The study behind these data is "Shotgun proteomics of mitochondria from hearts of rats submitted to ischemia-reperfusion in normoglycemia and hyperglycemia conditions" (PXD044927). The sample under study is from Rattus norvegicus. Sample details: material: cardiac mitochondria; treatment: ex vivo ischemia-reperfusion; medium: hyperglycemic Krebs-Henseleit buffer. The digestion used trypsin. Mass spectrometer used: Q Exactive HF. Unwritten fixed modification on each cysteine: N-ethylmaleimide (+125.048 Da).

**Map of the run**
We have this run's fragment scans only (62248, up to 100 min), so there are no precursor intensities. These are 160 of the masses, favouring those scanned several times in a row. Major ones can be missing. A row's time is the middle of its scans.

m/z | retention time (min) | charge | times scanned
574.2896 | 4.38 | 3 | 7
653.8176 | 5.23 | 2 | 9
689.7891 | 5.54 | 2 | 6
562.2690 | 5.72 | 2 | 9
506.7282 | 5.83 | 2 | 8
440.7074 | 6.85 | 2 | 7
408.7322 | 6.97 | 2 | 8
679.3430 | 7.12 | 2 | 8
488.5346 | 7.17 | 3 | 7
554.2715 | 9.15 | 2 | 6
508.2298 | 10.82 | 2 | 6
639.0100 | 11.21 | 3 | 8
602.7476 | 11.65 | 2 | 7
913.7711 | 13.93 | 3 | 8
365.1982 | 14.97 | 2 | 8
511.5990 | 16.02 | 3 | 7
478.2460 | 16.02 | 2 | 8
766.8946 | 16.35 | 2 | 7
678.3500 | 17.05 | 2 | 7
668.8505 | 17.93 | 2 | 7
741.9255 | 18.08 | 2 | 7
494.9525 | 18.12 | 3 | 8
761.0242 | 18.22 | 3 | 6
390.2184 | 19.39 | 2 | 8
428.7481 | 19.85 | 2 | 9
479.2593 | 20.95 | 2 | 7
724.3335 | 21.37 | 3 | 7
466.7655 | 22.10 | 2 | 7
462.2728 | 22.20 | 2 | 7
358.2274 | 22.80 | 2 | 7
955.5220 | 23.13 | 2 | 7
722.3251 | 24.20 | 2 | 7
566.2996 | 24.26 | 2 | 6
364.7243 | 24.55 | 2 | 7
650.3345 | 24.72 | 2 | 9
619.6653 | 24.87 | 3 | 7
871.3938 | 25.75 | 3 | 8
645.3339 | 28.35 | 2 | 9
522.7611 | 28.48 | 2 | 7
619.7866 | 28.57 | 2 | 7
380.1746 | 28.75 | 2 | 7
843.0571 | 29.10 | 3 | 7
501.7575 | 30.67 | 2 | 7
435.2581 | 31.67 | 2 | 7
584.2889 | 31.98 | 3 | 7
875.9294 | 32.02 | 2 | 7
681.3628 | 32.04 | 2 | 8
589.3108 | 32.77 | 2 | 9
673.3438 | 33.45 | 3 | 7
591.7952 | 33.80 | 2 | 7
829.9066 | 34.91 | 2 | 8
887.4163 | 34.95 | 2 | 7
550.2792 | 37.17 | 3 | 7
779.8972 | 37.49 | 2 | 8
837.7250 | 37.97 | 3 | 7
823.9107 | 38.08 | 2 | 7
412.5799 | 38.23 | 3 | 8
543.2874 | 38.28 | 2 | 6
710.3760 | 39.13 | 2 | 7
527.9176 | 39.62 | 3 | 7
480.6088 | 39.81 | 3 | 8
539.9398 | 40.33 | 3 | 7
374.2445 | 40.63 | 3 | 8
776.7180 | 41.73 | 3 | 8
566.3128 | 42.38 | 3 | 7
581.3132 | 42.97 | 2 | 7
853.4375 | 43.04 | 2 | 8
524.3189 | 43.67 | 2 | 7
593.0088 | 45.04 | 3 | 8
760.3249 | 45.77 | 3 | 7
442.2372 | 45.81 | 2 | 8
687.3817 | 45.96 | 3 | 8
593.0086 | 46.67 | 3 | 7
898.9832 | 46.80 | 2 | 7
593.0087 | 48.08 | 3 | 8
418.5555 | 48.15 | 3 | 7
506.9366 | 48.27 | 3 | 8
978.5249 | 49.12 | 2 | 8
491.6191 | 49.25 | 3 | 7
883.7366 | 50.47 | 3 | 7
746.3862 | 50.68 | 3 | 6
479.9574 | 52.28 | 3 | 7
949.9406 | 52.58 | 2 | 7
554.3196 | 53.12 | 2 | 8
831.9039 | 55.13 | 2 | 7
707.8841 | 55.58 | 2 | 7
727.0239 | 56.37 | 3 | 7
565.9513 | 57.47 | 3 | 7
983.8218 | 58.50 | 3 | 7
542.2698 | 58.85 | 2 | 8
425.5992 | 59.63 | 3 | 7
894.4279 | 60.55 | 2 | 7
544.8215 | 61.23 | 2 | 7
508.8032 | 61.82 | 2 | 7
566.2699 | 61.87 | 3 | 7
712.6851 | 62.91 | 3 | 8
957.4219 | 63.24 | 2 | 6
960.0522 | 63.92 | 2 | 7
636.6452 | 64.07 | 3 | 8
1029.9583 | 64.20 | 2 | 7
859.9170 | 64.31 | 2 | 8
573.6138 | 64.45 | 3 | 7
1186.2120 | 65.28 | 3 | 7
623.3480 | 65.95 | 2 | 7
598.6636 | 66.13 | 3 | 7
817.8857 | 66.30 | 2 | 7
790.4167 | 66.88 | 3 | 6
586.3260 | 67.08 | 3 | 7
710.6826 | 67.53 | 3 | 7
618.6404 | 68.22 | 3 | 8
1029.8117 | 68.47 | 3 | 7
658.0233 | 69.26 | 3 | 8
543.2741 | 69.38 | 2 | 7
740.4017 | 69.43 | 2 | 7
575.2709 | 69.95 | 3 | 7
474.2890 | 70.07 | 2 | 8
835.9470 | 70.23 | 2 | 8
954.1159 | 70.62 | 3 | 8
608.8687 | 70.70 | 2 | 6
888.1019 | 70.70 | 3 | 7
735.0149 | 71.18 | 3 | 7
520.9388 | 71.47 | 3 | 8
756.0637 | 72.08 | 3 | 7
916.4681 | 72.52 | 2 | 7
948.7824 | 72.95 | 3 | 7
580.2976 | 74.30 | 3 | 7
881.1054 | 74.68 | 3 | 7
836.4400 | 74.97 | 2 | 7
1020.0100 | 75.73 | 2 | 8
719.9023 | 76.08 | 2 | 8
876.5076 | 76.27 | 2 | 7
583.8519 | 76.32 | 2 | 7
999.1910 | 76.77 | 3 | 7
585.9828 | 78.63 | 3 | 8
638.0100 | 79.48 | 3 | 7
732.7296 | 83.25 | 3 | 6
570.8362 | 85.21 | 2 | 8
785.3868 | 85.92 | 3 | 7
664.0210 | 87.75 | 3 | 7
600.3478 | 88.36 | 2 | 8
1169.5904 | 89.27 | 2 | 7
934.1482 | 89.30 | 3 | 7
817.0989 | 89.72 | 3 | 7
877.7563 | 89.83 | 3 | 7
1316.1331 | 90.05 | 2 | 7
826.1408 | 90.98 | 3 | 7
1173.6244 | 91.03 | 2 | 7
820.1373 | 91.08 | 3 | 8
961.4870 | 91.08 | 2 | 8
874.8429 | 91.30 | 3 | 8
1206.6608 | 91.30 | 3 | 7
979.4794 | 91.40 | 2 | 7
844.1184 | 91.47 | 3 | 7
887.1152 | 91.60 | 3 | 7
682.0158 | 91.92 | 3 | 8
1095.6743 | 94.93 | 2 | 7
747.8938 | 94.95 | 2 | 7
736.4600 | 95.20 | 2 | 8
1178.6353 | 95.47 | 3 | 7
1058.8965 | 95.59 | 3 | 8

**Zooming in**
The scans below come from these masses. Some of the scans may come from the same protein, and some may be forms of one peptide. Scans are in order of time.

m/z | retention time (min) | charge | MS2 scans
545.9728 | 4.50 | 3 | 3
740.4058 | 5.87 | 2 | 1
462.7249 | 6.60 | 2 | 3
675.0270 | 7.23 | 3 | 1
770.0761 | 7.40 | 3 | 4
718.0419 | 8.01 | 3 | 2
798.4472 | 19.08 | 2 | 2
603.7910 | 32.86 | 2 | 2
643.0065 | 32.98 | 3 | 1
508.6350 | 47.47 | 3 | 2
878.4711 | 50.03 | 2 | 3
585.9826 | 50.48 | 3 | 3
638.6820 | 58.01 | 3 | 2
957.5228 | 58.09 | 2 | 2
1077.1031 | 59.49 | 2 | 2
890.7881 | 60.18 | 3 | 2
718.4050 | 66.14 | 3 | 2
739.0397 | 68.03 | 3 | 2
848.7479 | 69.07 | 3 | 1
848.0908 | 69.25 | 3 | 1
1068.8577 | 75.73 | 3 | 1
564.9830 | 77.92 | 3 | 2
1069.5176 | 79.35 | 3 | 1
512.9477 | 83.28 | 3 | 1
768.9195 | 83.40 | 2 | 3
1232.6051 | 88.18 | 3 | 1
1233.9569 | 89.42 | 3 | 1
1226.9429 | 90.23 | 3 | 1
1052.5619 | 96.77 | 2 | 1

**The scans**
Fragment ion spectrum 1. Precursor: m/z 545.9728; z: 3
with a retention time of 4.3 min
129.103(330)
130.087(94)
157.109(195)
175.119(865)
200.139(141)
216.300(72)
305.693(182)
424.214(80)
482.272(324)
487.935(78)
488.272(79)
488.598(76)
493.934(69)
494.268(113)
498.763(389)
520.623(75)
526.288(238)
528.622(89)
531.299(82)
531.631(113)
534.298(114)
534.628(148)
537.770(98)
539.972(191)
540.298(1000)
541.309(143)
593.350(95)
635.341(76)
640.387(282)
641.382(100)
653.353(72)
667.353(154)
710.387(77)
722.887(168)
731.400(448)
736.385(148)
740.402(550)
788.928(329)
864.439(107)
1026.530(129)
Leading candidate: RPTVRPSSDVTHKR [0.90]
From: NADH dehydrogenase [ubiquinone] iron-sulfur protein 3, mitochondrial (Ndufs3, D3ZG43)
Peak labels: precursor-17^3 at 540.30; y(1) at 175.12; y(13)^2 at 740.40; b(13)^2 at 731.40; b(9)^2 at 498.76; y(5) at 640.39; y(1)-18 at 157.11; precursor-18^3 at 539.97; b(5)^2 at 305.69; b(13)-17^2 at 722.89; b(12)^2 at 667.35; y(9) at 1026.53; b(5)-17 at 593.35

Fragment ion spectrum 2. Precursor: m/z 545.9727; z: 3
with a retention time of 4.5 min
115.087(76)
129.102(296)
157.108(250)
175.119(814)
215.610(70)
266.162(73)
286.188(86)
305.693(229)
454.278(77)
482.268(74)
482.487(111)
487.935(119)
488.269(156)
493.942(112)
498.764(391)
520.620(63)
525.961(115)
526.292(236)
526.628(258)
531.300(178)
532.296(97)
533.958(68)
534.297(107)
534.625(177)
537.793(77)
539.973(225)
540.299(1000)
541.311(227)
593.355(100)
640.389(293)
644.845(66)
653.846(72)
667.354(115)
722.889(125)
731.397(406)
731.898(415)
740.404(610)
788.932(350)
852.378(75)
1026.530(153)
The same precursor as scan 1 and at about the same time. Shared peaks include scan 1's b(5)^2, b(9)^2, b(12)^2, b(13)^2, y(1), y(5), y(9) and y(13)^2.
Leading candidate: RPTVRPSSDVTHKR [0.99]
From: NADH dehydrogenase [ubiquinone] iron-sulfur protein 3, mitochondrial (Ndufs3, D3ZG43)
Peak labels: precursor-17^3 at 540.30; y(1) at 175.12; y(13)^2 at 740.40; y(13)-17^2 at 731.90; b(13)^2 at 731.40; b(9)^2 at 498.76; y(5) at 640.39; y(1)-18 at 157.11; b(5)^2 at 305.69; precursor-18^3 at 539.97; y(9) at 1026.53; b(13)-17^2 at 722.89; b(12)^2 at 667.35; y(13)^3 at 493.94; b(5)-17 at 593.36; y(2)-17 at 286.19; b(4) at 454.28; int(HK) at 266.16

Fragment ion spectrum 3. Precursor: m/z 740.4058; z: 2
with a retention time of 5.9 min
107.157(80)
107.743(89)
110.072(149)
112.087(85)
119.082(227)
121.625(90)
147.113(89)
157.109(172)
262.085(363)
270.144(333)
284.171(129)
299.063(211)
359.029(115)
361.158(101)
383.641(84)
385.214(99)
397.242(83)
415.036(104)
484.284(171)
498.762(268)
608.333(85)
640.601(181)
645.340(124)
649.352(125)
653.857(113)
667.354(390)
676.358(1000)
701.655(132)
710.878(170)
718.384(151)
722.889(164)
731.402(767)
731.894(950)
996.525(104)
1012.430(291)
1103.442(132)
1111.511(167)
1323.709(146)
Against scan 2, this peptide measures about 156.10 Da lighter. The peaks in common include that scan's b(9)^2 and b(12)^2. Shifted by that mass: scan 2's y(5) to 484.28 (y(4) here).
Leading candidate: RPTVRPSSDVTHK [0.90]
From: NADH dehydrogenase [ubiquinone] iron-sulfur protein 3, mitochondrial (Ndufs3, D3ZG43)
Peak labels: precursor-17^2 at 731.89; precursor-18^2 at 731.40; b(12)^2 at 667.35; b(9)^2 at 498.76; y(4) at 484.28; imm H at 110.07; y(12) at 1323.71; y(2) at 284.17; b(9) at 996.53; y(3) at 385.21; y(1) at 147.11; imm R-17 at 112.09

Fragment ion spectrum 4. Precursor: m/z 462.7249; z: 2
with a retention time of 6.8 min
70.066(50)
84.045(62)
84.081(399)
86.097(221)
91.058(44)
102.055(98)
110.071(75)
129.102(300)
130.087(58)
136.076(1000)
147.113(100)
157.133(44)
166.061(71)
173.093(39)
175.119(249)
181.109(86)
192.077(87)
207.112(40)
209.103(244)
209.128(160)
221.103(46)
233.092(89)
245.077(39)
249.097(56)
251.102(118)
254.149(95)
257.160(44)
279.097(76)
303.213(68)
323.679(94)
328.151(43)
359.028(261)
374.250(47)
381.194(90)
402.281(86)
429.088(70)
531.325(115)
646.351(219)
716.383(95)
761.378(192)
Leading candidate: YDDEVKR [0.99]
From: NADH dehydrogenase [ubiquinone] iron-sulfur protein 3, mitochondrial (Ndufs3, D3ZG43)
Peak labels: imm Y at 136.08; imm K-17 at 84.08; y(1) at 175.12; y(5) at 646.35; y(6) at 761.38; a(2) at 251.10; y(4) at 531.33; imm E at 102.06; y(5)^2 at 323.68; y(6)^2 at 381.19; y(3) at 402.28; b(2) at 279.10; y(2) at 303.21; imm E-18 at 84.05; y(4)-18^2 at 257.16; int(DE) at 245.08

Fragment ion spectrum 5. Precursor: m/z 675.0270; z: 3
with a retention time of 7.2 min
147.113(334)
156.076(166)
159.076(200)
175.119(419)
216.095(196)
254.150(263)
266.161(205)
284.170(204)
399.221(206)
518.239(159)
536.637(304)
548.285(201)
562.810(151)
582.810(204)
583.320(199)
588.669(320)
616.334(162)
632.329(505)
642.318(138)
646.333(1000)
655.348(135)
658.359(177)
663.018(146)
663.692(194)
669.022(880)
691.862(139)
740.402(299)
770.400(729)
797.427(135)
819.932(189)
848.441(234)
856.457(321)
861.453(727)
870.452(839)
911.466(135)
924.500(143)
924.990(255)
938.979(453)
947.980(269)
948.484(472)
Relative to scan 3, the neutral mass is about 543.26 Da heavier. Recurring here: scan 3's y(1) and y(2). Moved by the same mass, divided by the ion's charge: that scan's b(9)^2 to 770.40 (b(15)^2 here), b(12)^2 to 938.98 (b(18)^2 here).
Leading candidate: SAAADKRPTVRPSSDVTHK [0.85]; alternatively something else [0.15]
From: NADH dehydrogenase [ubiquinone] iron-sulfur protein 3, mitochondrial (Ndufs3, D3ZG43)
Peak labels: precursor-18^3 at 669.02; b(17)^2 at 870.45; b(15)^2 at 770.40; b(17)-18^2 at 861.45; b(18)^2 at 938.98; y(1) at 147.11; y(13)^2 at 740.40; b(8)^2 at 399.22; y(2)-18 at 266.16; y(2) at 284.17; b(2) at 159.08; b(16)^2 at 819.93; y(17)-17^2 at 924.50; b(8) at 797.43

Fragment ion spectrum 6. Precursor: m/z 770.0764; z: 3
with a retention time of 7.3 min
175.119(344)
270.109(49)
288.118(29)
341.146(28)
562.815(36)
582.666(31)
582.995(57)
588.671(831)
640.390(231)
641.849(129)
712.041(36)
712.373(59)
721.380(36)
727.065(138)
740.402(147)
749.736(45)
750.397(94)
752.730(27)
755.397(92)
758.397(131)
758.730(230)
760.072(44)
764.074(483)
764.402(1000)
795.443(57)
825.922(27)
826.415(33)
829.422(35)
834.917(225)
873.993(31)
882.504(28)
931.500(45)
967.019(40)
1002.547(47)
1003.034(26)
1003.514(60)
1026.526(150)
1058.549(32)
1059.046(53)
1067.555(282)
Compared with scan 1, this peptide measures about 672.31 Da heavier. The peaks in common include scan 1's y(1), y(5), y(9) and y(13)^2. Moved by the same mass, divided by the ion's charge: that scan's b(5)^2 to 641.85 (b(12)^2 here), b(9)^2 to 834.92 (b(16)^2 here), b(12)^2 to 1003.51 (b(19)^2 here), b(13)^2 to 1067.56 (b(20)^2 here).
Leading candidate: ESAAADKRPTVRPSSDVTHKR [0.90]
From: NADH dehydrogenase [ubiquinone] iron-sulfur protein 3, mitochondrial (Ndufs3, D3ZG43)
Peak labels: precursor-17^3 at 764.40; precursor-18^3 at 764.07; y(1) at 175.12; b(20)^2 at 1067.56; y(5) at 640.39; b(16)^2 at 834.92; y(9) at 1026.53; y(13)^2 at 740.40; y(20)^3 at 727.07; b(12)^2 at 641.85; b(19)^2 at 1003.51; b(20)-17^2 at 1059.05; b(3)-18 at 270.11; y(18)-17^2 at 1002.55; y(16)-17^2 at 931.50; y(17)-17^2 at 967.02; b(8) at 829.42; b(16)-17^2 at 826.42; b(20)-18^2 at 1058.55; y(15)-17^2 at 873.99; b(3) at 288.12; y(15)^2 at 882.50; b(4)-18 at 341.15; b(16)-18^2 at 825.92

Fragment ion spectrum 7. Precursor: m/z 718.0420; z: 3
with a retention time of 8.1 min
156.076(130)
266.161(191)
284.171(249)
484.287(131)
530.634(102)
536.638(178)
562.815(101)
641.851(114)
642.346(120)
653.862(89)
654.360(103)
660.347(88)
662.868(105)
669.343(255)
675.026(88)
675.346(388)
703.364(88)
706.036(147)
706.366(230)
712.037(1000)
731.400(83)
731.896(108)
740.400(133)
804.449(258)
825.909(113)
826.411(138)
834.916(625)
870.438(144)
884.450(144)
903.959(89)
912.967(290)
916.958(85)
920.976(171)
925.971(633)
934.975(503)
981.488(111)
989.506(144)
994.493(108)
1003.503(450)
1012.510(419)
Relative to scan 5, the neutral mass is about 129.05 Da heavier. Shared peaks include scan 5's y(2) and y(13)^2. Shifted by that mass, divided by the ion's charge: scan 5's b(15)^2 to 834.92 (b(16)^2 here), b(16)^2 to 884.45 (b(17)^2 here), b(17)^2 to 934.98 (b(18)^2 here), b(18)^2 to 1003.50 (b(19)^2 here).
Leading candidate: ESAAADKRPTVRPSSDVTHK [0.90]
From: NADH dehydrogenase [ubiquinone] iron-sulfur protein 3, mitochondrial (Ndufs3, D3ZG43)
Peak labels: precursor-18^3 at 712.04; b(18)-18^2 at 925.97; b(16)^2 at 834.92; b(18)^2 at 934.98; b(19)^2 at 1003.50; y(14)^2 at 804.45; y(2) at 284.17; y(2)-18 at 266.16; b(17)^2 at 884.45; y(8) at 870.44; b(16)-17^2 at 826.41; y(13)^2 at 740.40; y(4) at 484.29; b(12)^2 at 641.85; b(16)-18^2 at 825.91; b(19)-18^2 at 994.49; y(13)-17^2 at 731.90; y(19)^3 at 675.03; y(13)-18^2 at 731.40

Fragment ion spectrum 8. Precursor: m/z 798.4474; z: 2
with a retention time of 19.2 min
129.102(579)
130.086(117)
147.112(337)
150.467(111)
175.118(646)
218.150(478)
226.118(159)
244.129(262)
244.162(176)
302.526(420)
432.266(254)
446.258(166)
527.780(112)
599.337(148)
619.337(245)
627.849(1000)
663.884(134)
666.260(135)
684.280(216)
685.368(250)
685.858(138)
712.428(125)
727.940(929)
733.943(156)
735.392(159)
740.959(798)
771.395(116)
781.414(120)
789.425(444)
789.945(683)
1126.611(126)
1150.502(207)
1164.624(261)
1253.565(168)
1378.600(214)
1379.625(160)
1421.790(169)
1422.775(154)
Leading candidate: LIDKEIISHDTRR [0.99]
From: NADH-cytochrome b5 reductase 3 (Cyb5r3, P20070)
Peak labels: y(10)^2 at 627.85; precursor-17^2 at 789.95; y(1) at 175.12; b(10) at 1164.62; y(3) at 432.27; y(11)^2 at 685.37; y(10)-17^2 at 619.34; b(12) at 1421.79; b(5) at 599.34; y(9) at 1126.61; b(6) at 712.43; y(6) at 771.40

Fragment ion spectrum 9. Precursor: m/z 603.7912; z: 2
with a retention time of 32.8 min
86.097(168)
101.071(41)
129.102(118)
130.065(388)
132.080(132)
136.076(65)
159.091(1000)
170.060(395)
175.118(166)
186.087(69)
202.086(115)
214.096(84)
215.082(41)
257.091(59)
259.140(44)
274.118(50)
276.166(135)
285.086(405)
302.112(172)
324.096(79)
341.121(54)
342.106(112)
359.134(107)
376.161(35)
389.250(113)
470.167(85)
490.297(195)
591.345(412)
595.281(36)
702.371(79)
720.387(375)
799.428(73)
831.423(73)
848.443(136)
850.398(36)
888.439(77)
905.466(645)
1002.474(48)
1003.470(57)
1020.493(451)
Leading candidate: WDGQETTLTR [0.99]
From: Fatty acid-binding protein, heart (Fabp3, P07483)
Peak labels: imm W at 159.09; y(8) at 905.47; y(9) at 1020.49; y(5) at 591.35; y(6) at 720.39; y(4) at 490.30; b(2) at 302.11; imm L/I at 86.10; y(1) at 175.12; y(7) at 848.44; y(2) at 276.17; y(3) at 389.25; b(3) at 359.13; b(4)-17 at 470.17; y(6)-18 at 702.37; y(8)-17 at 888.44; y(7)-17 at 831.42; int(GQ) at 186.09; y(9)-17 at 1003.47; b(3)-18 at 341.12; a(2) at 274.12; y(9)-18 at 1002.47; y(2)-17 at 259.14; imm Q at 101.07; precursor-17^2 at 595.28

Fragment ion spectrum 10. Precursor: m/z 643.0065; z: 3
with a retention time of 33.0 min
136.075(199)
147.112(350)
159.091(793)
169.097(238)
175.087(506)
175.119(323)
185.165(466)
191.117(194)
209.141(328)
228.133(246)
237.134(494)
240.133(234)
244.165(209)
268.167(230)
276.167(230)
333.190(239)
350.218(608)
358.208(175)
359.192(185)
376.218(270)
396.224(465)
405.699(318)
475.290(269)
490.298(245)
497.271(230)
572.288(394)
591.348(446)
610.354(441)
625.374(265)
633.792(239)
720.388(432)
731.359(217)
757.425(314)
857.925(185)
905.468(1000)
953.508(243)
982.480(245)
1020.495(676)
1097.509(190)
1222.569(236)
Compared with scan 9, the neutral mass is about 720.43 Da heavier. Recurring here: that scan's y(1), y(2), y(4), y(5), y(6), y(8) and y(9).
Leading candidate: LVHVQKW[+15.9949]DGQETTLTR [0.90]
From: Fatty acid-binding protein, heart (Fabp3, P07483)
Peak labels: y(8) at 905.47; imm W at 159.09; y(9) at 1020.50; b(3) at 350.22; int(VH) at 237.13; a(2) at 185.17; y(5) at 591.35; y(6) at 720.39; y(14)^3 at 572.29; int(VH-28) at 209.14; y(1) at 175.12; int(VQ) at 228.13; y(4) at 490.30; y(10) at 1222.57; y(2) at 276.17; y(14)^2 at 857.93

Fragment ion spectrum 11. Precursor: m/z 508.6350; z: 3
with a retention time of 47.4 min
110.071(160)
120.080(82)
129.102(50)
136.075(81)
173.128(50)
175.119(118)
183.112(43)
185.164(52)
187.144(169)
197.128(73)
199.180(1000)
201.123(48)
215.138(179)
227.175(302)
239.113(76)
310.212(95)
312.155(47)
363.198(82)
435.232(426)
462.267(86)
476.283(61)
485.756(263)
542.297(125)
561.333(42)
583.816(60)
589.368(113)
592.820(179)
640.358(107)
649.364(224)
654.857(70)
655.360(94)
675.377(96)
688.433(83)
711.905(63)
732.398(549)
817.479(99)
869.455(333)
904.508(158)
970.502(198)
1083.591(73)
Leading candidate: LILTLTHGNVVSTR [0.99]
From: Fatty acid-binding protein, heart (Fabp3, P07483)
Peak labels: a(2) at 199.18; y(7) at 732.40; y(8)^2 at 435.23; y(8) at 869.46; b(2) at 227.18; y(9)^2 at 485.76; y(12)^2 at 649.36; y(9) at 970.50; int(LT) at 215.14; y(11)^2 at 592.82; int(LT-28) at 187.14; imm H at 110.07; y(10)^2 at 542.30; y(1) at 175.12; y(12)-18^2 at 640.36; y(6) at 675.38; y(4) at 462.27; y(3) at 363.20; int(TH) at 239.11; int(LT-18) at 197.13; y(10) at 1083.59; y(11)-18^2 at 583.82; y(5) at 561.33

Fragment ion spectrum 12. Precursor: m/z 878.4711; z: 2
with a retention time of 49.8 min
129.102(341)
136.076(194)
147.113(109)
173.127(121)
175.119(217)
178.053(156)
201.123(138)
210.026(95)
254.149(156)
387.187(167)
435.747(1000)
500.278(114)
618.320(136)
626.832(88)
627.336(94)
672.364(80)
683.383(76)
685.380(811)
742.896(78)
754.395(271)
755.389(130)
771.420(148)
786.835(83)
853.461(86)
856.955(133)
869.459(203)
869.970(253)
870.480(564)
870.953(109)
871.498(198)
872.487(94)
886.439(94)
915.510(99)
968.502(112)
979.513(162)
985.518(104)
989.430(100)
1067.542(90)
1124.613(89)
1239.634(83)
Leading candidate: SLADLTAVDVPTRQNR [0.99]
From: NADH dehydrogenase [ubiquinone] iron-sulfur protein 3, mitochondrial (Ndufs3, D3ZG43)
Peak labels: y(12)^2 at 685.38; y(7) at 870.48; y(6)-17 at 754.40; precursor-17^2 at 869.97; y(1) at 175.12; precursor-18^2 at 869.46; b(4) at 387.19; b(3)-18 at 254.15; b(8) at 771.42; b(2) at 201.12; a(2) at 173.13; b(5) at 500.28; y(8)-17 at 968.50; b(10) at 985.52; b(9) at 886.44; y(9)-17 at 1067.54; y(7)-17 at 853.46; y(11)-17 at 1239.63; b(7) at 672.36; y(13)^2 at 742.90

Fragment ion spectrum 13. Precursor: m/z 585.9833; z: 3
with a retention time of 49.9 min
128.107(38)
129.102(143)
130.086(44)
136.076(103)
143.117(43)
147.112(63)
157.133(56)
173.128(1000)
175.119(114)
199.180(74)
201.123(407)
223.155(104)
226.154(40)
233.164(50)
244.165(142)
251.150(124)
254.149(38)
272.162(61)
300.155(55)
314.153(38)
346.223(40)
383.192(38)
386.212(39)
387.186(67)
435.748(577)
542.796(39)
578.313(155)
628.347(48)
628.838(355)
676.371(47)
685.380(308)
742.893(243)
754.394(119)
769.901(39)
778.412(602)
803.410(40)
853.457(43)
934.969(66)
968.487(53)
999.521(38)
Same neutral mass as scan 12, at another charge and at about the same time. Recurring here: that scan's b(2), b(4), y(1), y(12)^2 and y(13)^2.
Leading candidate: SLADLTAVDVPTRQNR [0.99]
From: NADH dehydrogenase [ubiquinone] iron-sulfur protein 3, mitochondrial (Ndufs3, D3ZG43)
Peak labels: a(2) at 173.13; y(14)^2 at 778.41; y(7)^2 at 435.75; b(2) at 201.12; y(11)^2 at 628.84; y(12)^2 at 685.38; y(13)^2 at 742.89; y(10)^2 at 578.31; a(3) at 244.17; y(6)-17 at 754.39; y(1) at 175.12; b(4) at 387.19; b(3) at 272.16; int(LAD) at 300.16; y(8)-17 at 968.49; y(12)-18^2 at 676.37; y(7)-17 at 853.46; y(14)-17^2 at 769.90; y(6)^2 at 386.21; y(9)^2 at 542.80; b(3)-18 at 254.15

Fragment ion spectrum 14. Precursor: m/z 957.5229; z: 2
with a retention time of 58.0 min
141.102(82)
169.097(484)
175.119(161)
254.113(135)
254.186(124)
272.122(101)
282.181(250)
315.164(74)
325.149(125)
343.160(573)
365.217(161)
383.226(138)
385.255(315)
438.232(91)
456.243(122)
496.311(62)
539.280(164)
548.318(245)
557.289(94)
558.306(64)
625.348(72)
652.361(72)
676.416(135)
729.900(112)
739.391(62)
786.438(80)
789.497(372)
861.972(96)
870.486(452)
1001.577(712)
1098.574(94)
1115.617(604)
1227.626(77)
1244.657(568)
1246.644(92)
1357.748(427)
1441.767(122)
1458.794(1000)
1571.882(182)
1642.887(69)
Leading candidate: SSPAITLENPDIKYPLR [0.99]
From: NADH-cytochrome b5 reductase 3 (Cyb5r3, P20070)
Peak labels: y(12) at 1458.79; y(8) at 1001.58; y(9) at 1115.62; b(4) at 343.16; y(10) at 1244.66; int(PA) at 169.10; y(15)^2 at 870.49; y(11) at 1357.75; y(6) at 789.50; y(3) at 385.26; int(PAI) at 282.18; y(4) at 548.32; y(13) at 1571.88; b(6)-18 at 539.28; y(1) at 175.12; int(PAIT) at 383.23; b(3)-18 at 254.11; y(5) at 676.42; b(4)-18 at 325.15; y(12)-17 at 1441.77; b(5) at 456.24; y(12)^2 at 729.90; b(3) at 272.12; y(15)-17^2 at 861.97; b(6) at 557.29; b(5)-18 at 438.23; int(PA-28) at 141.10; y(13)^2 at 786.44; y(10)-17 at 1227.63; a(4) at 315.16; b(7)-18 at 652.36; y(9)^2 at 558.31; int(PAITL) at 496.31

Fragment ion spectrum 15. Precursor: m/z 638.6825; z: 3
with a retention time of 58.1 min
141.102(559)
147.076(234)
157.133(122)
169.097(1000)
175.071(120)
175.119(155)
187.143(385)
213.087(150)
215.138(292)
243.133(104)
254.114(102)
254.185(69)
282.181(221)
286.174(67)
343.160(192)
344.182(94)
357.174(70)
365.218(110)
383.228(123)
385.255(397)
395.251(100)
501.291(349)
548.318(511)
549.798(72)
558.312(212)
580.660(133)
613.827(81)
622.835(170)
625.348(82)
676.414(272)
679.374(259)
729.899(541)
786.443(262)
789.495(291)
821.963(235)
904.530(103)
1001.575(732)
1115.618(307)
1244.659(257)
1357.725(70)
Same neutral mass as scan 14, at another charge and at about the same time. The peaks in common include that scan's y(5), y(6), y(8), y(9), y(9)^2, y(10), y(12)^2 and y(13)^2.
Leading candidate: SSPAITLENPDIKYPLR [0.99]
From: NADH-cytochrome b5 reductase 3 (Cyb5r3, P20070)
Peak labels: int(PA) at 169.10; y(8) at 1001.58; int(PA-28) at 141.10; y(12)^2 at 729.90; y(4) at 548.32; y(3) at 385.26; int(IT-28) at 187.14; y(8)^2 at 501.29; y(9) at 1115.62; int(IT) at 215.14; y(6) at 789.50; y(5) at 676.41; y(13)^2 at 786.44; y(11)^2 at 679.37; y(10) at 1244.66; y(14)^2 at 821.96; a(2) at 147.08; int(PAI) at 282.18; y(9)^2 at 558.31; b(4) at 343.16; y(10)^2 at 622.84; y(1) at 175.12; int(PD) at 213.09; y(15)^3 at 580.66; int(PAIT) at 383.23; b(2) at 175.07; int(LE) at 243.13; y(7) at 904.53; b(3)-18 at 254.11; y(6)^2 at 395.25; int(TLE) at 344.18; y(10)-18^2 at 613.83; y(9)-17^2 at 549.80; int(LEN) at 357.17; int(AIT) at 286.17

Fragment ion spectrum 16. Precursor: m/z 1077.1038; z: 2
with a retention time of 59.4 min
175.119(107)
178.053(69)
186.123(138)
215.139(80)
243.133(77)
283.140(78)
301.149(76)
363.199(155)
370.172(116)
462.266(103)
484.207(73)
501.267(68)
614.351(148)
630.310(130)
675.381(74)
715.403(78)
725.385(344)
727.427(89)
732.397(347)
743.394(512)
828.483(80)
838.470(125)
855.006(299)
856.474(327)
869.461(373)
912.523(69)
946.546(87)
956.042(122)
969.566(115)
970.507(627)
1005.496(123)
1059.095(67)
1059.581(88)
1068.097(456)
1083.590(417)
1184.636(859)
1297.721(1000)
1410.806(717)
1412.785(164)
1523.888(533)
Relative to scan 11, the neutral mass is about 629.31 Da heavier. Shared peaks include scan 11's y(1), y(3), y(4), y(6), y(7), y(8), y(9) and y(10). Shifted by that mass: scan 11's b(2) to 856.47 (b(8) here).
Leading candidate: ELSDGKLILTLTHGNVVSTR [0.99]
From: Fatty acid-binding protein, heart (Fabp3, P07483)
Peak labels: y(12) at 1297.72; y(11) at 1184.64; y(13) at 1410.81; y(9) at 970.51; y(14) at 1523.89; b(7) at 743.39; precursor-18^2 at 1068.10; y(10) at 1083.59; y(8) at 869.46; y(7) at 732.40; b(7)-18 at 725.39; b(8) at 856.47; y(16)^2 at 855.01; y(3) at 363.20; int(GK) at 186.12; b(6) at 630.31; b(8)-18 at 838.47; y(18)^2 at 956.04; b(9) at 969.57; y(1) at 175.12; y(4) at 462.27; a(2) at 215.14; a(8) at 828.48; a(7) at 715.40; b(2) at 243.13; int(DGK) at 301.15; y(6) at 675.38; b(5)-18 at 484.21; y(17)^2 at 912.52

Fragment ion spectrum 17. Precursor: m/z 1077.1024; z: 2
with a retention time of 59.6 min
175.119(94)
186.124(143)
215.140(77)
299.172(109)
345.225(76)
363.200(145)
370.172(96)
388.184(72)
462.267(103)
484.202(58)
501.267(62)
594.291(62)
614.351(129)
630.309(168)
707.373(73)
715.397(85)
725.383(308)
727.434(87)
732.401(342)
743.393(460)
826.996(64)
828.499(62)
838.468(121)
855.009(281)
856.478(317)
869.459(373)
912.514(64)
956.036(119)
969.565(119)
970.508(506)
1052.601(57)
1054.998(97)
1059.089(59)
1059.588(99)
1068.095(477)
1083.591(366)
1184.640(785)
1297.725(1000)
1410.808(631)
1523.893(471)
The same precursor as scan 16 and at about the same time. The peaks in common include scan 16's y(10), y(11), y(12), y(13), y(14), y(16)^2, y(17)^2 and y(18)^2.
Leading candidate: ELSDGKLILTLTHGNVVSTR [0.99]
From: Fatty acid-binding protein, heart (Fabp3, P07483)
Peak labels: y(12) at 1297.73; y(11) at 1184.64; y(13) at 1410.81; y(9) at 970.51; precursor-18^2 at 1068.10; y(14) at 1523.89; b(7) at 743.39; y(8) at 869.46; y(10) at 1083.59; y(7) at 732.40; b(8) at 856.48; b(7)-18 at 725.38; y(16)^2 at 855.01; b(6) at 630.31; y(3) at 363.20; int(GK) at 186.12; b(8)-18 at 838.47; b(9) at 969.57; y(18)^2 at 956.04; y(4) at 462.27; y(1) at 175.12; a(7) at 715.40; a(2) at 215.14; int(SDGK) at 388.18; y(17)^2 at 912.51; b(5)-18 at 484.20; b(10)-18 at 1052.60

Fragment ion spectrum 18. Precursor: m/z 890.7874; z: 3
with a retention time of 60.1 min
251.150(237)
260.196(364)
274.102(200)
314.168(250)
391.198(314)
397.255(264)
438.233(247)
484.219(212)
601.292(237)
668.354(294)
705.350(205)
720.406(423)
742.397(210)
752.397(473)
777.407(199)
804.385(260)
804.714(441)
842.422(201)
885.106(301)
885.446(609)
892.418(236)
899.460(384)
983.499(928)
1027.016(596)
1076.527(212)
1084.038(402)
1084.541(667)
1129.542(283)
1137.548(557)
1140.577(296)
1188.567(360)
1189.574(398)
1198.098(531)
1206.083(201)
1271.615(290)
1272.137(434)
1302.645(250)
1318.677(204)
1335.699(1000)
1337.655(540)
Leading candidate: KFDLNSPWEAFPAYRQPPEHLK [0.99]
From: NADH dehydrogenase [ubiquinone] iron-sulfur protein 3, mitochondrial (Ndufs3, D3ZG43)
Peak labels: y(11) at 1335.70; y(16)^2 at 983.50; y(18)^2 13C at 1084.54; precursor-17^3 13C at 885.45; y(17)^2 at 1027.02; b(19)^2 at 1137.55; y(20)^2 at 1198.10; y(6) at 720.41; y(18)^2 at 1084.04; y(20)-17^2 at 1189.57; y(2) at 260.20; b(10) at 1188.57; b(3) at 391.20; precursor-17^3 at 885.11; y(19)^2 at 1140.58; y(11)^2 at 668.35; y(21)^2 at 1271.62; y(3) at 397.26; b(5)-17 at 601.29; int(HL) at 251.15; int(PWEA) at 484.22; b(6) at 705.35; y(11)-17 at 1318.68; b(20)^2 at 1206.08; y(13)^2 at 777.41

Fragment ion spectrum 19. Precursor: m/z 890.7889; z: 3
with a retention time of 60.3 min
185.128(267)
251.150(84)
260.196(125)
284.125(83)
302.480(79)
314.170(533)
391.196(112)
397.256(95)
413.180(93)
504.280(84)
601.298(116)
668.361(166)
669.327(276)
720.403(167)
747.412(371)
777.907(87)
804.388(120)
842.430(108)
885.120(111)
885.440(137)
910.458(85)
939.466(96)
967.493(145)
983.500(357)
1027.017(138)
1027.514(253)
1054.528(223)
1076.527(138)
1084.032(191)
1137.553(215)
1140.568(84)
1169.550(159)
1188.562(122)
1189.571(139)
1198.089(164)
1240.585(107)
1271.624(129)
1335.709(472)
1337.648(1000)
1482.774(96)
Same precursor as scan 18 and at about the same time. Shared peaks include that scan's y(11), y(11)^2, y(16)^2, y(17)^2, y(18)^2, y(19)^2, y(20)^2 and y(21)^2.
Leading candidate: KFDLNSPWEAFPAYRQPPEHLK [0.99]
From: NADH dehydrogenase [ubiquinone] iron-sulfur protein 3, mitochondrial (Ndufs3, D3ZG43)
Peak labels: y(11) at 1335.71; y(16)^2 at 983.50; y(17)^2 13C at 1027.51; b(19)^2 at 1137.55; y(18)^2 at 1084.03; y(6) at 720.40; y(11)^2 at 668.36; y(20)^2 at 1198.09; y(20)-17^2 at 1189.57; y(17)^2 at 1027.02; y(21)^2 at 1271.62; y(2) at 260.20; b(10) at 1188.56; b(5)-17 at 601.30; b(3) at 391.20; precursor-17^3 at 885.12; y(12) at 1482.77; y(3) at 397.26; int(PWE) at 413.18; int(HL) at 251.15; b(4) at 504.28; y(19)^2 at 1140.57

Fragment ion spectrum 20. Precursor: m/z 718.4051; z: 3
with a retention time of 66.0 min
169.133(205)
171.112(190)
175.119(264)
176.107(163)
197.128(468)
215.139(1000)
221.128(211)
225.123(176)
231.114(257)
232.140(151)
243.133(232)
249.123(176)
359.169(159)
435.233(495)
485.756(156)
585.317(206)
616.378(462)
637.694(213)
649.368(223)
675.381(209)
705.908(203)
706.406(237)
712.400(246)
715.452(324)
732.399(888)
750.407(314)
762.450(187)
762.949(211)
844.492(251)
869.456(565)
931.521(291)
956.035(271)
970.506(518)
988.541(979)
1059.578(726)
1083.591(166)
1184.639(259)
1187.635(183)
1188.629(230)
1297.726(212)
The same neutral mass as scan 16, at another charge, but 7 min later. The peaks in common include that scan's y(6), y(7), y(8), y(9), y(10), y(11), y(12) and y(18)^2.
Leading candidate: ELSDGKLILTLTHGNVVSTR [0.99]
From: Fatty acid-binding protein, heart (Fabp3, P07483)
Peak labels: a(2) at 215.14; y(7) at 732.40; y(8) at 869.46; y(9) at 970.51; y(8)^2 at 435.23; y(18)^2 at 956.04; y(1) at 175.12; y(11) at 1184.64; precursor-18^3 at 712.40; y(13)^2 13C at 706.41; b(2) at 243.13; y(12)^2 at 649.37; y(18)^3 at 637.69; y(12) at 1297.73; y(14)^2 13C at 762.95; y(6) at 675.38; y(13)^2 at 705.91; y(14)^2 at 762.45; b(2)-18 at 225.12; y(10) at 1083.59; y(9)^2 at 485.76

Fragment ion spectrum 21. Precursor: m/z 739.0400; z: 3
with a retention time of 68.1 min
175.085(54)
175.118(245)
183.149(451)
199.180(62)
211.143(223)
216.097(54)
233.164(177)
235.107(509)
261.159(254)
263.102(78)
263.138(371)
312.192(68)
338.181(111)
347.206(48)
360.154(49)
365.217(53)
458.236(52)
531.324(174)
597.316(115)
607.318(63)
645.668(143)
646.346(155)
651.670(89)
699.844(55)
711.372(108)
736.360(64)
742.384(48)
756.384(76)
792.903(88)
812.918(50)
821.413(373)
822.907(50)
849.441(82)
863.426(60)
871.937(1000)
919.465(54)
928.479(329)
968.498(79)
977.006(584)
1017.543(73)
Relative to scan 4, the neutral mass is about 1290.66 Da heavier. Recurring here: that scan's y(1), y(4) and y(5).
Leading candidate: DFPLTGYVELRYDDEVKR [0.99]
From: NADH dehydrogenase [ubiquinone] iron-sulfur protein 3, mitochondrial (Ndufs3, D3ZG43)
Peak labels: y(14)^2 at 871.94; y(16)^2 at 977.01; a(2) at 235.11; int(PL-28) at 183.15; y(13)^2 at 821.41; int(YV) at 263.14; y(15)^2 at 928.48; y(1) at 175.12; int(PL) at 211.14; y(4) at 531.32; y(5) at 646.35; y(9)^2 at 597.32; y(11)^2 at 711.37; y(16)^3 at 651.67; y(12)^2 at 792.90; y(16)-17^2 at 968.50; b(2) at 263.10; int(PLT) at 312.19; y(14)-17^2 at 863.43; y(15)-18^2 at 919.47; b(3) at 360.15

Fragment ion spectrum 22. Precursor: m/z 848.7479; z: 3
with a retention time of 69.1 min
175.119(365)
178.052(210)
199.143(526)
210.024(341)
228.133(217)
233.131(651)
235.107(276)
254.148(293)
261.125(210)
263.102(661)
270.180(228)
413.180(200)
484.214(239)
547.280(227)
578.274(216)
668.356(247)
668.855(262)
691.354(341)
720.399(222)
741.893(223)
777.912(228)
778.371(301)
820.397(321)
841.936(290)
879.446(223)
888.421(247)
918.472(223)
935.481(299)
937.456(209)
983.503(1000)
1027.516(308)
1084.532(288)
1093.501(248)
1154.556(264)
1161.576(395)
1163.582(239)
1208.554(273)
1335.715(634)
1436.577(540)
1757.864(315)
Leading candidate: FDLN[+0.9840]SPWEAFPAYRQPPEHLK picked at isotope +1 [0.90]
From: NADH dehydrogenase [ubiquinone] iron-sulfur protein 3, mitochondrial (Ndufs3, D3ZG43)
Peak labels: y(16)^2 at 983.50; b(2) at 263.10; y(11) at 1335.72; y(14)^2 at 841.94; y(18)^2 at 1084.53; a(2) at 235.11; y(11)^2 13C at 668.86; y(11)^2 at 668.36; y(12)^2 at 741.89; y(6) at 720.40; int(PWE) at 413.18

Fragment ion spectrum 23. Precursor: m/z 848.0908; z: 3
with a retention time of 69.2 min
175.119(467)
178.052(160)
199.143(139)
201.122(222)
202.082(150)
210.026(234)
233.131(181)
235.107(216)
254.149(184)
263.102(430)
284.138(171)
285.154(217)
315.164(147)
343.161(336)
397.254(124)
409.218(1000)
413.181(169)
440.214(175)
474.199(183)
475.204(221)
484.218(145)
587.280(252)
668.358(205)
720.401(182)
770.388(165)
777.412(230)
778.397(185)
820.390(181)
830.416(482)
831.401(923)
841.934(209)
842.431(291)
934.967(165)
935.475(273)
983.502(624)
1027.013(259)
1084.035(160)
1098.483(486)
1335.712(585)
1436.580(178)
Compared with scan 18, this peptide measures about 128.09 Da lighter. Shared peaks include that scan's y(3), y(6), y(11), y(11)^2, y(13)^2, y(16)^2, y(17)^2 and y(18)^2. Moved by the same mass: scan 18's b(3) to 263.10 (b(2) here).
Leading candidate: FDLNSPWEAFPAYRQPPEHLK [0.99]
From: NADH dehydrogenase [ubiquinone] iron-sulfur protein 3, mitochondrial (Ndufs3, D3ZG43)
Peak labels: y(16)^2 at 983.50; y(11) at 1335.71; b(2) at 263.10; int(DLN) at 343.16; y(14)^2 13C at 842.43; y(15)^2 13C at 935.48; y(17)^2 at 1027.01; y(13)^2 at 777.41; a(2) at 235.11; y(14)^2 at 841.93; y(11)^2 at 668.36; y(6) at 720.40; int(PWE) at 413.18; y(15)^2 at 934.97; y(18)^2 at 1084.04; int(LNS) at 315.16; int(PWEA) at 484.22; y(3) at 397.25

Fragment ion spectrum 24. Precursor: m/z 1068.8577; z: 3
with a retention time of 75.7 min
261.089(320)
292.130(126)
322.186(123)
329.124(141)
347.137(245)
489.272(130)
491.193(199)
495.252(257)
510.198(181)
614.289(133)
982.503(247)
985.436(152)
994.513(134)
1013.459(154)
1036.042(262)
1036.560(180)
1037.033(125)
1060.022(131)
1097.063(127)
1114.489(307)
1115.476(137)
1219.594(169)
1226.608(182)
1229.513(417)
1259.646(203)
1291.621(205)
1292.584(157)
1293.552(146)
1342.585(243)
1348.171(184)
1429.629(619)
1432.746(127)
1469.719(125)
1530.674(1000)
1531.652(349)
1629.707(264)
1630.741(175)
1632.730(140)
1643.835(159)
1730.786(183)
Leading candidate: MSQYLENM[+15.9949]NIGDTIEFRGPNGLLVYQGK picked at isotope +1 [0.40]; alternatively MSQYLENM[+15.9949]N[+0.9840]IGDTIEFRGPNGLLVYQGK [0.10]; alternatively MSQYLEN[+0.9840]M[+15.9949]NIGDTIEFRGPNGLLVYQGK [0.10]; alternatively something else [0.40]
From: NADH-cytochrome b5 reductase 3 (Cyb5r3, P20070), if the peptide is right
Peak labels under the best match: y(4) at 495.25; y(18)^2 at 982.50; b(3) at 347.14; y(22)^2 at 1226.61; b(4) at 510.20; b(3)-18 at 329.12

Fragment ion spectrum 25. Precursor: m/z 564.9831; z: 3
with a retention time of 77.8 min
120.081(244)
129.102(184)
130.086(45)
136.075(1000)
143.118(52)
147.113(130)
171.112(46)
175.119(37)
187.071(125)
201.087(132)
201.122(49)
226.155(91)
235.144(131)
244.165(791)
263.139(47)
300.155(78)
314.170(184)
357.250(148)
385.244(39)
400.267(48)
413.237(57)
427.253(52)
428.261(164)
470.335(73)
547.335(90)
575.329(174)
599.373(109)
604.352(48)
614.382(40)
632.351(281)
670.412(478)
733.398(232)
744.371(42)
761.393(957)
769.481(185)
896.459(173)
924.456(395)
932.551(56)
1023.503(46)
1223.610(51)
Leading candidate: RLSAFGEYVAEILPK [0.99]
From: NADH dehydrogenase [ubiquinone] iron-sulfur protein 3, mitochondrial (Ndufs3, D3ZG43)
Peak labels: imm Y at 136.08; b(7) at 761.39; y(2) at 244.17; y(6) at 670.41; b(8) at 924.46; b(6) at 632.35; imm F at 120.08; a(7) at 733.40; y(7) at 769.48; int(AEI) at 314.17; y(1)-18 at 129.10; b(5) at 575.33; a(8) at 896.46; b(4) at 428.26; y(3) at 357.25; int(AE) at 201.09; int(YV-28) at 235.14; y(1) at 147.11; int(GE) at 187.07; y(5) at 599.37; y(2)-18 at 226.16; a(5) at 547.34; int(VAE) at 300.16; y(4) at 470.34; int(VAEI) at 413.24; y(8) at 932.55; int(AEIL) at 427.25; int(VA-28) at 143.12; b(11) at 1223.61; int(LS) at 201.12; a(6) at 604.35; a(4) at 400.27; int(YV) at 263.14; int(VA) at 171.11; y(1)-17 at 130.09; b(7)-17 at 744.37; y(7)^2 at 385.24

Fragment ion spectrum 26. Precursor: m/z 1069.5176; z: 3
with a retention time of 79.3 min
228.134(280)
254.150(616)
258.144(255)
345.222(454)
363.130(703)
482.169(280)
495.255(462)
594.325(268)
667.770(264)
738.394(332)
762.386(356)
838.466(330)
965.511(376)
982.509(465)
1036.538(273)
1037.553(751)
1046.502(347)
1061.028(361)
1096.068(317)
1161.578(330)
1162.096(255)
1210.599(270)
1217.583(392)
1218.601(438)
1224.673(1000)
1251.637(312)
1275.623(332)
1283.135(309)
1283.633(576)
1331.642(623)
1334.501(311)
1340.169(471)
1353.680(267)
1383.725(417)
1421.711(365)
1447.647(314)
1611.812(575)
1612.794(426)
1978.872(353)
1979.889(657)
Leading candidate: M[+15.9949]SQYLEN[+0.9840]MNIGDTIEFRGPNGLLVYQGK picked at isotope +2 [0.80]; alternatively M[+15.9949]SQYLENMN[+0.9840]IGDTIEFRGPNGLLVYQGK picked at isotope +2 [0.05]; alternatively something else [0.15]
From: NADH-cytochrome b5 reductase 3 (Cyb5r3, P20070)
Peak labels under the best match: b(3) at 363.13; y(24)-17^2 at 1331.64; y(23)^2 at 1283.63; y(24)^2 at 1340.17; y(18)^2 at 982.51; y(4) at 495.26; y(25)^2 at 1421.71; y(21)^2 at 1161.58; y(20)^2 at 1096.07; y(22)-17^2 at 1210.60; y(5) at 594.33

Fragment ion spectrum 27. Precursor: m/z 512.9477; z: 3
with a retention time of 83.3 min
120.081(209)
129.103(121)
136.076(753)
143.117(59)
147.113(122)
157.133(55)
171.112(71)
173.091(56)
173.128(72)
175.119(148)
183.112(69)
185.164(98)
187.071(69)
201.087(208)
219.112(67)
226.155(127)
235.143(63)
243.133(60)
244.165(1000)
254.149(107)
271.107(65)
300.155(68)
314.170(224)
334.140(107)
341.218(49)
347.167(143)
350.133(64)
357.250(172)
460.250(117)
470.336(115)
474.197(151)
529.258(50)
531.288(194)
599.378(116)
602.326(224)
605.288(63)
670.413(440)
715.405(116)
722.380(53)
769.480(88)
Against scan 25, this peptide measures about 156.11 Da lighter. The peaks in common include that scan's y(1), y(2), y(3), y(4), y(5), y(6) and y(7). Moved by the same mass: that scan's b(7) to 605.29 (b(6) here).
Leading candidate: LSAFGEYVAEILPK [0.99]
From: NADH dehydrogenase [ubiquinone] iron-sulfur protein 3, mitochondrial (Ndufs3, D3ZG43)
Peak labels: y(2) at 244.17; imm Y at 136.08; y(6) at 670.41; int(AEI) at 314.17; imm F at 120.08; int(AE) at 201.09; y(9)^2 at 531.29; y(3) at 357.25; y(2)-18 at 226.16; y(1) at 147.11; y(1)-18 at 129.10; y(5) at 599.38; y(4) at 470.34; b(3)-18 at 254.15; int(FGE) at 334.14; y(7) at 769.48; a(2) at 173.13; int(VA) at 171.11; b(2)-18 at 183.11; int(GE) at 187.07; int(VAE) at 300.16; int(AF) at 219.11; int(GEY) at 350.13; b(6) at 605.29; int(EI) at 243.13; int(VA-28) at 143.12; int(AE-28) at 173.09
Looks chimeric with: VIQYFAVIAAIGDR/3 at m/z 512.62, with y(1) at 175.12; b(3) at 341.22; y(3) at 347.17; y(4) at 460.25; y(6) at 602.33; y(7) at 715.41

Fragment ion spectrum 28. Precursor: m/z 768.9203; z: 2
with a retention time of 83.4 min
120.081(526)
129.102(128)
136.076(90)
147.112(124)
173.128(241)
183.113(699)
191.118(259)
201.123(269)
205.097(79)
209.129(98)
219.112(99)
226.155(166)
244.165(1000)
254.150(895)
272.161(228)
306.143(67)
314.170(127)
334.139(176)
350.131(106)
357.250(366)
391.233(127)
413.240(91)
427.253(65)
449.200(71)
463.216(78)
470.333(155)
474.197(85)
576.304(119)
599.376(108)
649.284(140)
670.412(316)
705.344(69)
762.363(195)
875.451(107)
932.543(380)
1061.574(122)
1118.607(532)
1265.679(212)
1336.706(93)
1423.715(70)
The same neutral mass as scan 27, at another charge and at about the same time. Recurring here: that scan's y(1), y(2), y(3), y(4), y(5) and y(6).
Leading candidate: LSAFGEYVAEILPK [0.99]
From: NADH dehydrogenase [ubiquinone] iron-sulfur protein 3, mitochondrial (Ndufs3, D3ZG43)
Peak labels: y(2) at 244.17; b(3)-18 at 254.15; b(2)-18 at 183.11; y(10) at 1118.61; imm F at 120.08; y(8) at 932.54; y(3) at 357.25; y(6) at 670.41; b(2) at 201.12; int(AF-28) at 191.12; a(2) at 173.13; b(3) at 272.16; y(11) at 1265.68; int(FGE) at 334.14; y(2)-18 at 226.16; y(4) at 470.33; y(1)-18 at 129.10; int(AEI) at 314.17; y(1) at 147.11; y(5) at 599.38; int(GEY) at 350.13; int(AF) at 219.11; y(12) at 1336.71; int(VAEI) at 413.24; imm Y at 136.08; int(FG) at 205.10; int(EYVA) at 463.22; int(GEYV) at 449.20; int(SAF) at 306.14; int(AEIL) at 427.25

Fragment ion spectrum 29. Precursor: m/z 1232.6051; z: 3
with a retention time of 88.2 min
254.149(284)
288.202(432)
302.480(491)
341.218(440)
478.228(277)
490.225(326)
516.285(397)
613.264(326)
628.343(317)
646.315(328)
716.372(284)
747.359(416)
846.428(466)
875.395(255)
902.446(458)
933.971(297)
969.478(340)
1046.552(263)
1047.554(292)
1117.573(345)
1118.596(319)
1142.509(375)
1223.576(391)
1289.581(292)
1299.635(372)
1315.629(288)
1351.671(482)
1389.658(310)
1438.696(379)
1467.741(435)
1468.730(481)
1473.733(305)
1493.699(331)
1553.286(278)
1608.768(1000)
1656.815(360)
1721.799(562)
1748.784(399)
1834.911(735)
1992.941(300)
Leading candidate: DHLPPPGEETLILM[+15.9949]CGPPPMIQFACLPNLER picked at isotope +1 [0.40]; alternatively DHLPPPGEETLILMCGPPPM[+15.9949]IQFACLPNLER picked at isotope +1 [0.20]; alternatively something else [0.40]
From: NADH-cytochrome b5 reductase 3 (Cyb5r3, P20070), if the peptide is right
Peak labels under the best match: b(12) at 1299.64; y(13) at 1656.82; y(7) at 969.48; y(5) at 628.34; y(10) at 1315.63

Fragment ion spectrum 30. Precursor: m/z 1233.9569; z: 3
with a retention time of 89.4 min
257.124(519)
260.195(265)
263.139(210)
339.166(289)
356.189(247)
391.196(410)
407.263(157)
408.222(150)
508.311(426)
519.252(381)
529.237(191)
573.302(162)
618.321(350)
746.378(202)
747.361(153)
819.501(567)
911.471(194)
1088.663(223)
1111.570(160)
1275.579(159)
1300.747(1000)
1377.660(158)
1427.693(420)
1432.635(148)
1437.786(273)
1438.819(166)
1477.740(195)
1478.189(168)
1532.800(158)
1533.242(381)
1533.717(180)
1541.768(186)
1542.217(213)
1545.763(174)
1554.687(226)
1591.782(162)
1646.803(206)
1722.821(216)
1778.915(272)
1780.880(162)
Leading candidate: YVQQVQVTCFDELEICIHPDGVIPTITFLK picked at isotope +1 [0.85]; alternatively something else [0.15]
From: NADH dehydrogenase [ubiquinone] iron-sulfur protein 3, mitochondrial (Ndufs3, D3ZG43)
Peak labels: y(12) at 1300.75; y(7) at 819.50; int(QQ) at 257.12; y(4) at 508.31; y(23)^2 at 1427.69; b(3) at 391.20; b(4) at 519.25; b(5) at 618.32; y(13) at 1437.79; y(15) at 1778.92; y(2) at 260.20; int(VQQ) at 356.19; y(10) at 1088.66; b(2) at 263.14; b(27)^2 at 1646.80; b(6) at 746.38; y(3) at 407.26

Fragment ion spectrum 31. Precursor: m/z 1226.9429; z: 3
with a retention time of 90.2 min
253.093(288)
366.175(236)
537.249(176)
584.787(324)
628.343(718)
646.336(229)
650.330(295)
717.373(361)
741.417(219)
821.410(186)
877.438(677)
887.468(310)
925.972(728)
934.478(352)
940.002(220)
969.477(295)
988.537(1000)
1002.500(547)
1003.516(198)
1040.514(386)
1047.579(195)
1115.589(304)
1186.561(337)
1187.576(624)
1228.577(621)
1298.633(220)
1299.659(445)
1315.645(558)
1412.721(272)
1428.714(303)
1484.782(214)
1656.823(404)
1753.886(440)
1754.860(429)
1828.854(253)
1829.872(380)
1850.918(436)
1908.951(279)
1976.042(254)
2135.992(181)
Leading candidate: DHLPPPGEETLILMCGPPPMIQFACLPNLER [0.90]
From: NADH-cytochrome b5 reductase 3 (Cyb5r3, P20070)
Peak labels: y(15)^2 at 925.97; y(5) at 628.34; y(14)^2 at 877.44; y(9) at 1187.58; y(10) at 1315.65; b(12) at 1299.66; y(14) at 1753.89; y(15) at 1850.92; y(13) at 1656.82; y(8) at 1040.51; b(16) 13C at 1829.87; b(11) at 1186.56; b(11)-18^2 at 584.79; y(11) at 1428.71; y(7) at 969.48; b(12)^2 at 650.33; b(2) at 253.09; b(13) at 1412.72; b(16) at 1828.85; b(3) at 366.18; y(10)-17 at 1298.63; y(6) at 741.42; y(17) at 2135.99; b(10)^2 at 537.25

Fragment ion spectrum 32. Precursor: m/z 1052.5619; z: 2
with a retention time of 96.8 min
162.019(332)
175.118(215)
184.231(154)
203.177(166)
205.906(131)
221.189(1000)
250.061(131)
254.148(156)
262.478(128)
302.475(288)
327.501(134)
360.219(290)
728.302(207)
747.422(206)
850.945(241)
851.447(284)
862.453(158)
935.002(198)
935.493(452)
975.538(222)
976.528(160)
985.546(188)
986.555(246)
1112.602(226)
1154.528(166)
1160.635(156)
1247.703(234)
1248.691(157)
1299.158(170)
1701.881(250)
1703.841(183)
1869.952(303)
Leading candidate: unidentified

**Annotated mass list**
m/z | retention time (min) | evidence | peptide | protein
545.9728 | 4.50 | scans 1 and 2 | RPTVRPSSDVTHKR | Ndufs3
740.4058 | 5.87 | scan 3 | RPTVRPSSDVTHK | Ndufs3
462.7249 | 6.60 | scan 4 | YDDEVKR | Ndufs3
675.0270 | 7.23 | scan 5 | SAAADKRPTVRPSSDVTHK | Ndufs3
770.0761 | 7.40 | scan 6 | ESAAADKRPTVRPSSDVTHKR | Ndufs3
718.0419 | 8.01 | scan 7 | ESAAADKRPTVRPSSDVTHK | Ndufs3
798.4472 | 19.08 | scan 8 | LIDKEIISHDTRR | Cyb5r3
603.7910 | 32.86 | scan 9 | WDGQETTLTR | Fabp3
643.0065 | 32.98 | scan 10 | LVHVQKW[+15.9949]DGQETTLTR | Fabp3
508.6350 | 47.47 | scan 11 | LILTLTHGNVVSTR | Fabp3
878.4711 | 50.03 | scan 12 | SLADLTAVDVPTRQNR | Ndufs3
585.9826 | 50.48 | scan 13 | SLADLTAVDVPTRQNR | Ndufs3
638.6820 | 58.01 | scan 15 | SSPAITLENPDIKYPLR | Cyb5r3
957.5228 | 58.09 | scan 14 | SSPAITLENPDIKYPLR | Cyb5r3
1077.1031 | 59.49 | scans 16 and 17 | ELSDGKLILTLTHGNVVSTR | Fabp3
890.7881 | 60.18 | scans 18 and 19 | KFDLNSPWEAFPAYRQPPEHLK | Ndufs3
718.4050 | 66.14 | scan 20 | ELSDGKLILTLTHGNVVSTR | Fabp3
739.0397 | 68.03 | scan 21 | DFPLTGYVELRYDDEVKR | Ndufs3
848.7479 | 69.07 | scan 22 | FDLN[+0.9840]SPWEAFPAYRQPPEHLK picked at isotope +1 | Ndufs3
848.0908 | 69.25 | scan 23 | FDLNSPWEAFPAYRQPPEHLK | Ndufs3
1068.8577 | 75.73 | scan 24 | MSQYLENM[+15.9949]NIGDTIEFRGPNGLLVYQGK picked at isotope +1 (only a guess) | Cyb5r3, if the peptide is right
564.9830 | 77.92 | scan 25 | RLSAFGEYVAEILPK | Ndufs3
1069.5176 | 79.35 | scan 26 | M[+15.9949]SQYLEN[+0.9840]MNIGDTIEFRGPNGLLVYQGK picked at isotope +2 (uncertain) | Cyb5r3
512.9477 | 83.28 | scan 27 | LSAFGEYVAEILPK | Ndufs3
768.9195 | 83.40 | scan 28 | LSAFGEYVAEILPK | Ndufs3
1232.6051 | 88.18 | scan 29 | DHLPPPGEETLILM[+15.9949]CGPPPMIQFACLPNLER picked at isotope +1 (only a guess) | Cyb5r3, if the peptide is right
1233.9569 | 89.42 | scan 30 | YVQQVQVTCFDELEICIHPDGVIPTITFLK picked at isotope +1 | Ndufs3
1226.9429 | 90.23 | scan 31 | DHLPPPGEETLILMCGPPPMIQFACLPNLER | Cyb5r3
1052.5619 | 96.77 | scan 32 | no label | -

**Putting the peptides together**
- Scans 1, 2, 3, 4, 5, 6, 7, 12, 13, 18, 19, 21, 22, 23, 25, 27, 28 and 30: 13 peptides of NADH dehydrogenase [ubiquinone] iron-sulfur protein 3, mitochondrial (Ndufs3, D3ZG43). These scans cover residues 118-182, 191-206, 282-299 and 313-334 of its 345 residues.
- Scans 8, 14, 15, 26 and 31: 4 peptides of NADH-cytochrome b5 reductase 3 (Cyb5r3, P20070). These scans cover residues 30-59, 127-154 and 260-290 of its 301 residues. Scans 24 and 29 may belong here too.
- Scans 9, 10, 11, 16, 17 and 20: 4 peptides of Fatty acid-binding protein, heart (Fabp3, P07483). These scans cover residues 92-127 of its 133 residues.